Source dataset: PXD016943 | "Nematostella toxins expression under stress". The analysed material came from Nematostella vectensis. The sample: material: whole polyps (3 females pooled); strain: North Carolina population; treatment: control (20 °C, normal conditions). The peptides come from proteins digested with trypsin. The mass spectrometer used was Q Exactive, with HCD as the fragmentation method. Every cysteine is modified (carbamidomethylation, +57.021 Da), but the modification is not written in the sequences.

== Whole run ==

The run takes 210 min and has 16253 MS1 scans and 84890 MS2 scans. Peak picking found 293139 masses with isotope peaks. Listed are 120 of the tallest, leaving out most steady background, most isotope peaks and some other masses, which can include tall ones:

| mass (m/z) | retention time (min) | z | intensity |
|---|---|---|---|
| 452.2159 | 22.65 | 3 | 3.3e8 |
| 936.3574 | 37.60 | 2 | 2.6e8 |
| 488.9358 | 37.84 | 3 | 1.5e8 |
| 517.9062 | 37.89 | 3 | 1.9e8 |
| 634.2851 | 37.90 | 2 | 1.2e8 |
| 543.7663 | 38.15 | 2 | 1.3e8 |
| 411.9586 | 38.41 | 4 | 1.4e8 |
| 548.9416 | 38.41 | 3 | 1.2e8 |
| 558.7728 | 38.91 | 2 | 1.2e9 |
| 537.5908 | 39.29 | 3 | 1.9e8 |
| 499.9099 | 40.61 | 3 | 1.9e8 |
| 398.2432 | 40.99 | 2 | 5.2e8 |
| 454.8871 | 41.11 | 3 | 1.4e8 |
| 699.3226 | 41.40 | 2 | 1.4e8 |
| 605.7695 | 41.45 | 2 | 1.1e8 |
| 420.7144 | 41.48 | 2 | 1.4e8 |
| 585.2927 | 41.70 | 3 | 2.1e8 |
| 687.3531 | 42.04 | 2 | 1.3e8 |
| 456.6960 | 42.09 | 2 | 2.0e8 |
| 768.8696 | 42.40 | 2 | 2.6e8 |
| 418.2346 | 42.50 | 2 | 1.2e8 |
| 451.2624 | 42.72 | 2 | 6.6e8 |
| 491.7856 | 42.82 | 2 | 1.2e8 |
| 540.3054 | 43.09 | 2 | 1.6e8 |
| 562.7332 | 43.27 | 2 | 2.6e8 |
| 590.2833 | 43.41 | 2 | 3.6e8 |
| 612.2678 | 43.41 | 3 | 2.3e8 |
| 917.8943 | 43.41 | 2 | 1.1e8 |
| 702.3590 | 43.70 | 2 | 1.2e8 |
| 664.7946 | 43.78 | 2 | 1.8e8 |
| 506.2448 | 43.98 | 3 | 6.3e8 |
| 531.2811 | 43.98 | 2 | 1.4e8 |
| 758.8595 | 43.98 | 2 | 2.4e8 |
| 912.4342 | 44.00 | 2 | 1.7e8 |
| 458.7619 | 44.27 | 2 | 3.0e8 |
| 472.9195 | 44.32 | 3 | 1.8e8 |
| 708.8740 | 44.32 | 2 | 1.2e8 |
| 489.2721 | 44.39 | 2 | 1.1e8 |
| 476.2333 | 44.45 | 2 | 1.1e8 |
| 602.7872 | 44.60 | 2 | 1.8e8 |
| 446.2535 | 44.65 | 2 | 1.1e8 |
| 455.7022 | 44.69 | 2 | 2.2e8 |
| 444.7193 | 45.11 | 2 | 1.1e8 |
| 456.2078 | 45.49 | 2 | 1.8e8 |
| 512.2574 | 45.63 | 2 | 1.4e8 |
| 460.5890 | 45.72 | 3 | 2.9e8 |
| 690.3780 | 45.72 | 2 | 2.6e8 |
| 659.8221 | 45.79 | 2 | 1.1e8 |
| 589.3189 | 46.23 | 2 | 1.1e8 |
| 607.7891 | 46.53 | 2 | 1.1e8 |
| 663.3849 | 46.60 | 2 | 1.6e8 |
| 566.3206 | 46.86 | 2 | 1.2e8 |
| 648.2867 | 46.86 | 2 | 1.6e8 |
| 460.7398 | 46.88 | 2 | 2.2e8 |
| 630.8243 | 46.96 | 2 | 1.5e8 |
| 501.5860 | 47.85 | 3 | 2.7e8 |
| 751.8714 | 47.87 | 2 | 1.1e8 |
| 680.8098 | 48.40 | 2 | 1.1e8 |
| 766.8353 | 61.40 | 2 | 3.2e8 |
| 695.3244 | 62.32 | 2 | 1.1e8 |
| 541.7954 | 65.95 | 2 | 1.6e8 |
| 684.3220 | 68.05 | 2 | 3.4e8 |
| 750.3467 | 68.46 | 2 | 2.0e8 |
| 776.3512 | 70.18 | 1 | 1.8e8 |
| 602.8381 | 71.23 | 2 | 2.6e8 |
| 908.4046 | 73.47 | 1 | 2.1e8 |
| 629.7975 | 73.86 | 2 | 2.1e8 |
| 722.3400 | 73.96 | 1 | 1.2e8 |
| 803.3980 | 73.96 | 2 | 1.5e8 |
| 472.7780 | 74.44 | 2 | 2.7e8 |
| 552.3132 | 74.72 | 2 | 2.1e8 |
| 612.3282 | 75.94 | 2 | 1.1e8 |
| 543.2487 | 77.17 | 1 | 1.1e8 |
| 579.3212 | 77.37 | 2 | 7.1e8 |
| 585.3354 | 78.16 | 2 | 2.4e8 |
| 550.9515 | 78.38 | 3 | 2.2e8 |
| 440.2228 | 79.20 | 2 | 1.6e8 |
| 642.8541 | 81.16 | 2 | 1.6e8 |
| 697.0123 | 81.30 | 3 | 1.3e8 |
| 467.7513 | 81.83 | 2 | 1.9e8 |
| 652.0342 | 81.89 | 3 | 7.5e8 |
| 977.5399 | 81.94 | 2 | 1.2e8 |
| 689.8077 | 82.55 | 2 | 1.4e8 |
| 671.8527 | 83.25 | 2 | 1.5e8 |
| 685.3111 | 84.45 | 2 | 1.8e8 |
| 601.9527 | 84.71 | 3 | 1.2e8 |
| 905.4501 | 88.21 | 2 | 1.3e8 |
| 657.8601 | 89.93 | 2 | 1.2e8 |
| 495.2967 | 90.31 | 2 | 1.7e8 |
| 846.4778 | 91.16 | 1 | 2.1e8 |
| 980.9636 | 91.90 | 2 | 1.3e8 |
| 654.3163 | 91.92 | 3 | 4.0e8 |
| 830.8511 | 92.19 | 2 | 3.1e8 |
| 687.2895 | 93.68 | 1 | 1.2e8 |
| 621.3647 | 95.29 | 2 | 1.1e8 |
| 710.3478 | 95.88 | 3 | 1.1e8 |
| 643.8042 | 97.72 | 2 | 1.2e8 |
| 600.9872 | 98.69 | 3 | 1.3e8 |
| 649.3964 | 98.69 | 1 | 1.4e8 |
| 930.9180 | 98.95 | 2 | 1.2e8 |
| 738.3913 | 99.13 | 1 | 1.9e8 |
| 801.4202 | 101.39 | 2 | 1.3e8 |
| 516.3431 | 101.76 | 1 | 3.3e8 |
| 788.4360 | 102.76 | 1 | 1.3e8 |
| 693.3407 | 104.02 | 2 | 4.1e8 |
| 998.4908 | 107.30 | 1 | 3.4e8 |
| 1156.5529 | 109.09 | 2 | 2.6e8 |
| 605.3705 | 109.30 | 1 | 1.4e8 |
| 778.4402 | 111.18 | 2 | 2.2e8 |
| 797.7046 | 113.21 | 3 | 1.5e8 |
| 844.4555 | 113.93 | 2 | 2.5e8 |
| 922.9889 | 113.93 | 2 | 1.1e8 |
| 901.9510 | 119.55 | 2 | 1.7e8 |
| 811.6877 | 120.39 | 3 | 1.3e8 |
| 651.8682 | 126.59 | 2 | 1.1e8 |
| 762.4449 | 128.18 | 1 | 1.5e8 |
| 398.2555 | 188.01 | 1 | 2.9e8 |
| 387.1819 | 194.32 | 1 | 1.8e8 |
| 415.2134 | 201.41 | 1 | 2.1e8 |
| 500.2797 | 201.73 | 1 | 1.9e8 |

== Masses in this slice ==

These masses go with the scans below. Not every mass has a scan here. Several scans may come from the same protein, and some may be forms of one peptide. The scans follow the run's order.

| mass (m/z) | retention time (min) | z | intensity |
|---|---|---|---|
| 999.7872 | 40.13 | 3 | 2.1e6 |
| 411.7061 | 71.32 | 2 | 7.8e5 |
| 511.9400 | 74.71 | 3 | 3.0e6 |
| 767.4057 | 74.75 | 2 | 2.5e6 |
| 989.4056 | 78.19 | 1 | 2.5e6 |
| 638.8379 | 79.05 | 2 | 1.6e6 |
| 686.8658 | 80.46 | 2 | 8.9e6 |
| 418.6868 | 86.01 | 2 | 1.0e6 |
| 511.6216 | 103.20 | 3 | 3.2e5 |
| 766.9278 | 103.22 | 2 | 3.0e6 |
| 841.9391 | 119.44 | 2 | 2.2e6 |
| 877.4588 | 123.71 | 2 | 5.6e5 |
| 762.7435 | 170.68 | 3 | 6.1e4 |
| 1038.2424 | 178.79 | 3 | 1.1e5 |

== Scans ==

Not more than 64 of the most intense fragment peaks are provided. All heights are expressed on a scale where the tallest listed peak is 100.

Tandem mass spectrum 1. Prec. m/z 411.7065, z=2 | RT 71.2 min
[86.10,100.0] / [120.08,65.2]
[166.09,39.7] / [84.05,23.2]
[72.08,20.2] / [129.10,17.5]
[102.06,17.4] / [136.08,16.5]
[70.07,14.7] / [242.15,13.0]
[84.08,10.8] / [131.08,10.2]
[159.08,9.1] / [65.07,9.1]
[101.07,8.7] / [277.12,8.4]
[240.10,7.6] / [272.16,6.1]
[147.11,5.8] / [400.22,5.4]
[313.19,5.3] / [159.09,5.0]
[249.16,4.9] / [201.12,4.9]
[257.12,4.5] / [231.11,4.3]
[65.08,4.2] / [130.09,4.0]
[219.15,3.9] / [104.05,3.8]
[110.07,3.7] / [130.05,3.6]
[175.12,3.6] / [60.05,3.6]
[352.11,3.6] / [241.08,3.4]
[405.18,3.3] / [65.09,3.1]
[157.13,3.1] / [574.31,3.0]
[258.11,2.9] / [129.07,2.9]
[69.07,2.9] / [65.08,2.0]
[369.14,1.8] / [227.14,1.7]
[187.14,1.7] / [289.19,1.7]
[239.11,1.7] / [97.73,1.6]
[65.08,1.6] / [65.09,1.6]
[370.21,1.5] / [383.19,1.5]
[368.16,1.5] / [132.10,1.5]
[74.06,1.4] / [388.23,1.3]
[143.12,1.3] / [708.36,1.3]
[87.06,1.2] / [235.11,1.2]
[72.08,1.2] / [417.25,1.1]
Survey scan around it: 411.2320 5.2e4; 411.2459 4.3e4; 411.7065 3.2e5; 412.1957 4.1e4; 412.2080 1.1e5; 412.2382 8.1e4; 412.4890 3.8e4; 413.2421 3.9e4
Ion assignments:
- y1 +F, 166.09
- b2 +SA, 159.08
- b3 +I, 272.16
- b4 +Q, 400.22
- y2-H2O, 277.12
- y3-H2O, 405.18
- b4-NH3, 383.19
- a1, 60.05
- a2, 131.08
- internal-QE-H2O, 240.10
- internal-IQ, 242.15
- internal-QQ, 257.12
- internal-QE, 258.11
- internal-AIQ, 313.19
- internal-IQQ, 370.21
- E-H2O immonium, 84.05
- L/I immonium, 86.10
- Q immonium, 101.07
- E immonium, 102.06
- F immonium, 120.08
Likeliest peptide: SAIQQEF
Estimated probability: 80%
Could also be: other, probability 20%
From: Peptidase S1 domain-containing protein (NEMVEDRAFT_v1g2158, A7SZF8), if the peptide is right

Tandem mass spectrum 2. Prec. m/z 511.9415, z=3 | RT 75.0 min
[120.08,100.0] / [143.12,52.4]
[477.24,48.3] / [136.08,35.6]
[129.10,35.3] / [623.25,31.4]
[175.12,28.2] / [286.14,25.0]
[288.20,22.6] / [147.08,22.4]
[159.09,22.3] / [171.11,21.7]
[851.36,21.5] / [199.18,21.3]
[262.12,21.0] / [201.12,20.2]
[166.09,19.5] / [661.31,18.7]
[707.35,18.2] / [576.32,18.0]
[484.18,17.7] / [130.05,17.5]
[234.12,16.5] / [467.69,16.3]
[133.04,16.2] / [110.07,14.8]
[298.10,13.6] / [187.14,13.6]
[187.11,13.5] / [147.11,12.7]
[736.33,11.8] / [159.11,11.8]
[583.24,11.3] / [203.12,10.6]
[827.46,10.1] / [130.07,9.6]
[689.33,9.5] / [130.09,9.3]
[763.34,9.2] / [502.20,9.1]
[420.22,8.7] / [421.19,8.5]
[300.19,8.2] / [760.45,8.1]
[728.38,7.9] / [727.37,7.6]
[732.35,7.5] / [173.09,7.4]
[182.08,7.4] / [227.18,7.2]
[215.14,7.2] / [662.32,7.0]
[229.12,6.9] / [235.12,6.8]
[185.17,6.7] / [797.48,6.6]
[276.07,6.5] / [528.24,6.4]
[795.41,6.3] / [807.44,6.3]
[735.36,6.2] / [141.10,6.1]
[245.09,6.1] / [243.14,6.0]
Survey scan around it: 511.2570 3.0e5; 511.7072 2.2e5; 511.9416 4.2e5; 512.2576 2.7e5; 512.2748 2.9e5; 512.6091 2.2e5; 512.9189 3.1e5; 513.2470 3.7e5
Ion assignments:
- y1 +R, 175.12
- y4 +GST, 420.22
- y5 +G, 477.24
- y6 +V, 576.32
- y7 +M, 707.35
- b6, 728.38
- b7 +V, 827.46
- b4-NH3^2+, 235.12
Likeliest peptide: EKIDEIVMVGGSTR
Estimated probability: 85%
Could also be: other, probability 15%
From: Heat shock protein 70 (NEMVEDRAFT_v1g195315, A7T144)

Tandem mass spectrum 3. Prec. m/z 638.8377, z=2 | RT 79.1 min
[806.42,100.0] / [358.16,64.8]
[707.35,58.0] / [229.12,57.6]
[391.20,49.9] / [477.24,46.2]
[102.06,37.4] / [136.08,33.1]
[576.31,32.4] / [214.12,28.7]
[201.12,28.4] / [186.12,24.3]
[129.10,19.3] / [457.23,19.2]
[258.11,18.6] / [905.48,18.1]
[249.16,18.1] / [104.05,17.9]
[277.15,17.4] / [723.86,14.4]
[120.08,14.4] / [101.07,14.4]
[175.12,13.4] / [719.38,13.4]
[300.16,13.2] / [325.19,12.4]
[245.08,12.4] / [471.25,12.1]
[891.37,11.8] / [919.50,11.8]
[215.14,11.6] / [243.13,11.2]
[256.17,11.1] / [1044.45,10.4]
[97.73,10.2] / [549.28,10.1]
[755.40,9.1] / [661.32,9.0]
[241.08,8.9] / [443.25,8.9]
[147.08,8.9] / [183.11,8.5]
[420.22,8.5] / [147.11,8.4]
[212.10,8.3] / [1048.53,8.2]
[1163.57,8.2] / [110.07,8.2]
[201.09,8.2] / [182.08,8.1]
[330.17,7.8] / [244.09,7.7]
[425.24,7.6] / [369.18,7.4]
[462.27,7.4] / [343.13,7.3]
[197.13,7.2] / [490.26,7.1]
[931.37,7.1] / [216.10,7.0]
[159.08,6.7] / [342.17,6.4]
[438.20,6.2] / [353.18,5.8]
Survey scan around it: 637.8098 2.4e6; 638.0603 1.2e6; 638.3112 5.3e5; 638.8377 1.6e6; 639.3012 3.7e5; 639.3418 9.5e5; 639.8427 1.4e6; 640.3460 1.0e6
Compared with scan 2, this peptide measures about 257.14 Da lighter. The peaks in common include scan 2's y1, y4, y5, y6 and y7. Shifted by that mass: scan 2's b6 to 471.25 (b4 here).
Ion assignments:
- y1 +R, 175.12
- y4 +GST, 420.22
- y5 +G, 477.24
- y6 +V, 576.31
- y7 +M, 707.35
- y8 +V, 806.42
- y9 +I, 919.50
- y11 +DE, 1163.57
- b2 +ID, 229.12
- b3 +E, 358.16
- b4 +I, 471.25
- a2, 201.12
- a3, 330.17
- a4, 443.25
- internal-VGG, 214.12
- internal-EI-CO, 215.14
- internal-EI, 243.13
- internal-DE, 245.08
- internal-DEIV, 457.23
- E immonium, 102.06
- M immonium, 104.05
Likeliest peptide: IDEIVMVGGSTR
Estimated probability: 99%
From: Heat shock protein 70 (NEMVEDRAFT_v1g195315, A7T144)

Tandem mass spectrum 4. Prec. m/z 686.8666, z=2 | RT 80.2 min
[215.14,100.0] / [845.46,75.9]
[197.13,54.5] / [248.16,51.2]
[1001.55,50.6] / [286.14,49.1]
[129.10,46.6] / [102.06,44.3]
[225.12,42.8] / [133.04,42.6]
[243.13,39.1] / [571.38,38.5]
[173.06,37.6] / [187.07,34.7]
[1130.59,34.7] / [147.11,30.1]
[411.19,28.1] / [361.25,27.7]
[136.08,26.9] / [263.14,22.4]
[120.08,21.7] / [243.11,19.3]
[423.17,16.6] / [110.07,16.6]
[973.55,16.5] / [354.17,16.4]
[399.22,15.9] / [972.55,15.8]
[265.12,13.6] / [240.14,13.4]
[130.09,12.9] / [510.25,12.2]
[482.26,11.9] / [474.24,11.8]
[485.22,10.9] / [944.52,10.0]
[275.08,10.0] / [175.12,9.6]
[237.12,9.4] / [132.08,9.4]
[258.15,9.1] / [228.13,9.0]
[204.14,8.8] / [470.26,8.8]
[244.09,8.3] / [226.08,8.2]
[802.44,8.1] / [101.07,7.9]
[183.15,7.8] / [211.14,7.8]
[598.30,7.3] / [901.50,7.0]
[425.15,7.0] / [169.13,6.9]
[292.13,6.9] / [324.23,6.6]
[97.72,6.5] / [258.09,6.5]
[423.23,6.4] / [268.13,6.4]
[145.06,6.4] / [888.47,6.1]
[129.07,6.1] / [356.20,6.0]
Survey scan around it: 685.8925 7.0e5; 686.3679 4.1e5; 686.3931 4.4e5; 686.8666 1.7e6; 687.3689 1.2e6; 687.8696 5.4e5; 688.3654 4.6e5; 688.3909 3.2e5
Ion assignments:
- y1 +K, 147.11
- y2 +T, 248.16
- y3 +I, 361.25
- y5 +PI, 571.38
- y7 +CN, 845.46
- y7^2+, 423.23
- y8 +V, 944.52
- y9 +G, 1001.55
- y10 +E, 1130.59
- b2 +EL, 243.13
- y1-H2O, 129.10
- y1-NH3, 130.09
- b2-H2O, 225.12
- b3-H2O, 354.17
- b4-H2O, 411.19
- b5-H2O, 510.25
- a1, 102.06
- a2, 215.14
- internal-PI-CO, 183.15
- internal-EG, 187.07
- internal-PI, 211.14
- internal-EGV-H2O, 268.13
- internal-CN, 275.08
- internal-EGV, 286.14
- internal-PII, 324.23
- internal-LEGV, 399.22
- internal-CNPI, 485.22
- C(cam) immonium, 133.04
Likeliest peptide: ELEGVCNPIITK
Estimated probability: 99%
From: Heat shock protein 70 (NEMVEDRAFT_v1g195315, A7T144)

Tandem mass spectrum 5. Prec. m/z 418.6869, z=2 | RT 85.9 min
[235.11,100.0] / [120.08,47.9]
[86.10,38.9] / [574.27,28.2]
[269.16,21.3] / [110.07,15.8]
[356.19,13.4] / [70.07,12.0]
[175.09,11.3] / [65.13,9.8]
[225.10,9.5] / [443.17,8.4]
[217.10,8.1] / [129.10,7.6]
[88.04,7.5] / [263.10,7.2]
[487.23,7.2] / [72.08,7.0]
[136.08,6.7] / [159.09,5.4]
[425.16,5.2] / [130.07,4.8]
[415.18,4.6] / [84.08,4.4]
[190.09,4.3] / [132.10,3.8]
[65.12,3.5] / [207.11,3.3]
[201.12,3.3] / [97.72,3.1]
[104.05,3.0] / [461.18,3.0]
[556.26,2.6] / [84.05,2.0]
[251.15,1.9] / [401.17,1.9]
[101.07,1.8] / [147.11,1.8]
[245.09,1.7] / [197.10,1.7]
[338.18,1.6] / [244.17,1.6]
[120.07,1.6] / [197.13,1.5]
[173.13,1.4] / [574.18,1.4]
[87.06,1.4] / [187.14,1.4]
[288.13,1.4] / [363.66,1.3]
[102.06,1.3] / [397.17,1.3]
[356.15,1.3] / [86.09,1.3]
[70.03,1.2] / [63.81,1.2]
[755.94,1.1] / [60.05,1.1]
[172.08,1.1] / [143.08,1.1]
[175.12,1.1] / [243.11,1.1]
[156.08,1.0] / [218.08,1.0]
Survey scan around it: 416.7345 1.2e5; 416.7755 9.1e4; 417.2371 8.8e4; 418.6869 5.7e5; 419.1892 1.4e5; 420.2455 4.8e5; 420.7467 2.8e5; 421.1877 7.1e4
Ion assignments:
- y1 +L, 132.10
- y2 +H, 269.16
- y3 +S, 356.19
- y4 +M, 487.23
- y5 +S, 574.27
- b2 +DF, 263.10
- y2-H2O, 251.15
- y3-H2O, 338.18
- y5-H2O, 556.26
- b2-H2O, 245.09
- a1, 88.04
- a2, 235.11
- internal-SH-CO, 197.10
- internal-SH, 225.10
- internal-SMSH, 443.17
- S immonium, 60.05
- L/I immonium, 86.10
- M immonium, 104.05
- H immonium, 110.07
- F immonium, 120.08
Likeliest peptide: DFSMSHL
Estimated probability: 98%
From: Peptidase S1 domain-containing protein (NEMVEDRAFT_v1g2158, A7SZF8)

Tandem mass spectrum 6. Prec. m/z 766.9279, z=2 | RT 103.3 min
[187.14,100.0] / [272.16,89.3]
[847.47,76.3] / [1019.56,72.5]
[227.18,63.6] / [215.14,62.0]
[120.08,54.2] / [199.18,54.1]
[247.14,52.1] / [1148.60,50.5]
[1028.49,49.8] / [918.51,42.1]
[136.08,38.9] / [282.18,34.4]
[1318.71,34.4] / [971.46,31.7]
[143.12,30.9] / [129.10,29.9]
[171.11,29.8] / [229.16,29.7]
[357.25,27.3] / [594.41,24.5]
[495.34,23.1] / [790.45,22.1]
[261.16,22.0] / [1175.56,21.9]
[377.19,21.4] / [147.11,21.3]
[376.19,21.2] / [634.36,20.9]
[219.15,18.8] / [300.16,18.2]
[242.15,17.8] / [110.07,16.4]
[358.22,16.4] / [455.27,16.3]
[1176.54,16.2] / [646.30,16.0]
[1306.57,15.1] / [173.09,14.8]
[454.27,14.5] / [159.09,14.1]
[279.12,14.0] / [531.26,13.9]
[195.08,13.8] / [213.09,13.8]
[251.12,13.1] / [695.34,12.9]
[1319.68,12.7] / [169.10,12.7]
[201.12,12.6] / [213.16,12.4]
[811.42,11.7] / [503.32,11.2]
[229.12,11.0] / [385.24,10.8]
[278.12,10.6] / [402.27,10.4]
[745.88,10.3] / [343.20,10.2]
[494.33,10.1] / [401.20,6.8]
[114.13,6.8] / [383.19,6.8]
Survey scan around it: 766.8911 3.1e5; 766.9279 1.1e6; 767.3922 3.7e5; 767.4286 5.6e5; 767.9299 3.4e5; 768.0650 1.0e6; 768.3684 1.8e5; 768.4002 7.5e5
Ion assignments:
- y1 +K, 147.11
- y4 +AAI, 402.27
- y5 +T, 503.32
- y6 +M, 634.36
- y8 +GV, 790.45
- y9 +G, 847.47
- y10 +A, 918.51
- y11 +T, 1019.56
- y12 +E, 1148.60
- y14 +GL, 1318.71
- b2 +TL, 215.14
- b3 +G, 272.16
- b4 +L, 385.24
- y1-H2O, 129.10
- a2, 187.14
- a4, 357.25
- internal-GLE, 300.16
- internal-GLET, 401.20
Likeliest peptide: TLGLETAGGVMTAAIK
Estimated probability: 99%
From: Heat shock protein 70 (NEMVEDRAFT_v1g195315, A7T144)

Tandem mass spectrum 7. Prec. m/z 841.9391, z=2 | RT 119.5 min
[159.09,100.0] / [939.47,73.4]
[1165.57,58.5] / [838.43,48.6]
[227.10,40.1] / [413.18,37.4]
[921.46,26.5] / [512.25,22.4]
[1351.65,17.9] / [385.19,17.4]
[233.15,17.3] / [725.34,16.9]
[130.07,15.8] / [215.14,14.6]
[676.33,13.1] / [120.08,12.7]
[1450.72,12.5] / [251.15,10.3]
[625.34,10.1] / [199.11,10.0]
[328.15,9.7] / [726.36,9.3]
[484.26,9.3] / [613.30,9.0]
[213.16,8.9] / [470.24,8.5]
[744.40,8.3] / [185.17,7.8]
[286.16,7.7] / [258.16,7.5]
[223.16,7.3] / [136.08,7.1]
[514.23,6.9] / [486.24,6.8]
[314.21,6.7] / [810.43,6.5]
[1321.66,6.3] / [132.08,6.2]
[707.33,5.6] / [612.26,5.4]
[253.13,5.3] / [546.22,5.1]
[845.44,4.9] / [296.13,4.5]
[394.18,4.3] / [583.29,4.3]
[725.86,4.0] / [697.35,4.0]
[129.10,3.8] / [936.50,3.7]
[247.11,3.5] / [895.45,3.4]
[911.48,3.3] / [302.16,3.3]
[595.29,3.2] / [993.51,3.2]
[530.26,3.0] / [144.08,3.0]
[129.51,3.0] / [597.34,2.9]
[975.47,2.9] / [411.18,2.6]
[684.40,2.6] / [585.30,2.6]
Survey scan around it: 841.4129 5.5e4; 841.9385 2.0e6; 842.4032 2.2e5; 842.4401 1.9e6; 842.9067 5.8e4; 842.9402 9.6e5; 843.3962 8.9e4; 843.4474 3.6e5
Ion assignments:
- y2 +LT, 233.15
- y6, 744.40
- y7 +T, 845.44
- b2 +HI, 251.15
- b3 +C, 411.18
- b6 +GGS, 612.26
- b7 +L, 725.34
- b8 +I, 838.43
- b9 +T, 939.47
- b9^2+, 470.24
- b11 +PE, 1165.57
- b11^2+, 583.29
- b12 +W, 1351.65
- b12^2+, 676.33
- b13 +V, 1450.72
- b13^2+, 725.86
- y2-H2O, 215.14
- y3-H2O, 314.21
- b7-H2O, 707.33
- b9-H2O, 921.46
- a2, 223.16
- a7, 697.35
- a8, 810.43
- a9, 911.48
- internal-VL-CO, 185.17
- internal-TP, 199.11
- internal-VL, 213.16
- internal-PE, 227.10
- internal-WV-CO, 258.16
- internal-WV, 286.16
- internal-TPE, 328.15
- internal-PEW, 413.18
- internal-PEWV, 512.25
- internal-TPEW, 514.23
- internal-PEWVL, 625.34
- W immonium, 159.09
Likeliest peptide: HICGGSLITPEWVLT
Estimated probability: 99%
From: Peptidase S1 domain-containing protein (NEMVEDRAFT_v1g2158, A7SZF8)

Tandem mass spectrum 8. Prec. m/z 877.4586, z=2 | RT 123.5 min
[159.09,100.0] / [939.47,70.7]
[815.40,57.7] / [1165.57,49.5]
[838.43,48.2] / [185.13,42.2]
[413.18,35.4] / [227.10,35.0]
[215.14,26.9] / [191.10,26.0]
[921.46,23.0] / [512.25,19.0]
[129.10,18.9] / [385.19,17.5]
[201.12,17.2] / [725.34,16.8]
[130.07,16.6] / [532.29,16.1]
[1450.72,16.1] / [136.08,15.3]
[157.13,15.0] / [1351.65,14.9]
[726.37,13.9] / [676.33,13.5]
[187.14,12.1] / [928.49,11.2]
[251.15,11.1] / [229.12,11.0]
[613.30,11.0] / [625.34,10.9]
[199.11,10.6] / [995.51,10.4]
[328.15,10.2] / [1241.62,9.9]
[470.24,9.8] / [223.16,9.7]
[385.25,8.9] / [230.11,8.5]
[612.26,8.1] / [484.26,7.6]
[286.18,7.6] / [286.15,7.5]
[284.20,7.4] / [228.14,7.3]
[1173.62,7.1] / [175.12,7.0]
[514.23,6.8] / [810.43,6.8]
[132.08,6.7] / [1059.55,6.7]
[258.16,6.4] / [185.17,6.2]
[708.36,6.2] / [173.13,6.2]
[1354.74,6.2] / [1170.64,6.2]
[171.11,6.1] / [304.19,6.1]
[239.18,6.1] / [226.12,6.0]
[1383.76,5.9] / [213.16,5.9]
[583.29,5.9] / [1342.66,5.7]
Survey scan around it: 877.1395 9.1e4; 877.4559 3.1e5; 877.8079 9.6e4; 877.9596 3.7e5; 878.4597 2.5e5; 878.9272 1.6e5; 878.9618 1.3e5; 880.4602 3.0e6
Relative to scan 7, the neutral mass is about 71.04 Da heavier. The peaks in common include that scan's b8, b9, b9^2+, b11, b11^2+, b12, b12^2+ and b13. Moved by the same mass: scan 7's y2 to 304.19 (y3 here).
Ion assignments:
- y2 +TA, 191.10
- y3 +L, 304.19
- b2 +HI, 251.15
- b6, 612.26
- b7 +L, 725.34
- b8 +I, 838.43
- b9 +T, 939.47
- b9^2+, 470.24
- b11 +PE, 1165.57
- b11^2+, 583.29
- b12 +W, 1351.65
- b12^2+, 676.33
- b13 +V, 1450.72
- y3-H2O, 286.18
- y4-H2O, 385.25
- b9-H2O, 921.46
- a2, 223.16
- a8, 810.43
- internal-TP-CO, 171.11
- internal-SL-CO, 173.13
- internal-VL-CO, 185.17
- internal-IT-CO, 187.14
- internal-TP, 199.11
- internal-SL, 201.12
- internal-VL, 213.16
- internal-IT, 215.14
- internal-PE, 227.10
- internal-WV-CO, 258.16
- internal-WV, 286.15
- internal-TPE, 328.15
- internal-PEW, 413.18
- internal-PEWV, 512.25
- internal-TPEW, 514.23
- internal-PEWVL, 625.34
- W immonium, 159.09
Likeliest peptide: HICGGSLITPEWVLTA
Estimated probability: 99%
From: Peptidase S1 domain-containing protein (NEMVEDRAFT_v1g2158, A7SZF8)

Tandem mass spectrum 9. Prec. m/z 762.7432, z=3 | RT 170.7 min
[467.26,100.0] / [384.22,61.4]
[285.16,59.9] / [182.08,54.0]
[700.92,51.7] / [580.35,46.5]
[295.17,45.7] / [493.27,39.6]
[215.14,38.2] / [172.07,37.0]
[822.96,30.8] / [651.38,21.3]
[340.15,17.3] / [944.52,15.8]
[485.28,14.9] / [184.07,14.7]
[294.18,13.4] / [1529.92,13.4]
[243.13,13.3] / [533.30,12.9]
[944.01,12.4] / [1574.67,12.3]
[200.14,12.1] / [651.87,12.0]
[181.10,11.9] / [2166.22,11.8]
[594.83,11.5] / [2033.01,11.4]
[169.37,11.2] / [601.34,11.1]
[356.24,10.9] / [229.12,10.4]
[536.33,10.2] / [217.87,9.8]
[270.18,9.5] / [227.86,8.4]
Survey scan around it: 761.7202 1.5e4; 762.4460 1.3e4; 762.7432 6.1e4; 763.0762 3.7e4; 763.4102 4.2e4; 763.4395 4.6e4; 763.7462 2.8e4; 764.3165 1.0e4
Ion assignments: no assignments
Likeliest peptide: none found

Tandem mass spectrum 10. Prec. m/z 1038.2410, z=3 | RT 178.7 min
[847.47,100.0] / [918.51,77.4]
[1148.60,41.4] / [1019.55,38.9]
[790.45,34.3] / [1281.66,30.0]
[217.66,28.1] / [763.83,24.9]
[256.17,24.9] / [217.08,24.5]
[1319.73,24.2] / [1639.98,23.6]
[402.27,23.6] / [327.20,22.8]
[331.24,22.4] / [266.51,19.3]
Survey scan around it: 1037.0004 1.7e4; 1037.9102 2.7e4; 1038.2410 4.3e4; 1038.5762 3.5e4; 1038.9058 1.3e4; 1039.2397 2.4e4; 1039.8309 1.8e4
Ion assignments:
- y4, 402.27
- y8, 790.45
- y9 +G, 847.47
- y10 +A, 918.51
- y11 +T, 1019.55
- y12 +E, 1148.60
- b2 +SE, 217.08
- b12-NH3, 1281.66
- internal-AAI, 256.17
Likeliest peptide: SEATQDLLLLDVAPLTLGLETAGGVMTAAIK with an M+1 precursor
Estimated probability: 60%
Could also be: other, probability 40%
From: Heat shock protein 70 (NEMVEDRAFT_v1g195315, A7T144), if the peptide is right

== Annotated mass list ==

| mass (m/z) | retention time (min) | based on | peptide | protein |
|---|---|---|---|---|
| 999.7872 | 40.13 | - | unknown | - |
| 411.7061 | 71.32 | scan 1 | SAIQQEF (uncertain) | Peptidase S1 domain-containing protein (A7SZF8), if the peptide is right |
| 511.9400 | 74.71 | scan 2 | EKIDEIVMVGGSTR | Heat shock protein 70 (A7T144) |
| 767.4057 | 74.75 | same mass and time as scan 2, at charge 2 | EKIDEIVMVGGSTR | Heat shock protein 70 (A7T144) |
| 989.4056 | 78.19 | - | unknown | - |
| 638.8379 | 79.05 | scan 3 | IDEIVMVGGSTR | Heat shock protein 70 (A7T144) |
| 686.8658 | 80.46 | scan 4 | ELEGVCNPIITK | Heat shock protein 70 (A7T144) |
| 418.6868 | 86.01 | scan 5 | DFSMSHL | Peptidase S1 domain-containing protein (A7SZF8) |
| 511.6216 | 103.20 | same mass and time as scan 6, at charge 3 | TLGLETAGGVMTAAIK | Heat shock protein 70 (A7T144) |
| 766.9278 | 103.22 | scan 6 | TLGLETAGGVMTAAIK | Heat shock protein 70 (A7T144) |
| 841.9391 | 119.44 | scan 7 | HICGGSLITPEWVLT | Peptidase S1 domain-containing protein (A7SZF8) |
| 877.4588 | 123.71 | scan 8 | HICGGSLITPEWVLTA | Peptidase S1 domain-containing protein (A7SZF8) |
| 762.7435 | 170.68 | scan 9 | unknown | - |
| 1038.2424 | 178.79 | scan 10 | SEATQDLLLLDVAPLTLGLETAGGVMTAAIK with an M+1 precursor (uncertain) | Heat shock protein 70 (A7T144), if the peptide is right |

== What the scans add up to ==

- Scans 2, 3, 4 and 6: 4 peptides of Heat shock protein 70 (NEMVEDRAFT_v1g195315, A7T144). These scans cover residues 330-343, 401-416 and 599-610 of its 653 residues. Scan 10 may belong here too.
- Scans 5, 7 and 8: 3 peptides of Peptidase S1 domain-containing protein (NEMVEDRAFT_v1g2158, A7SZF8). These scans cover residues 34-49 and 91-97 of its 243 residues. Scan 1 may belong here too.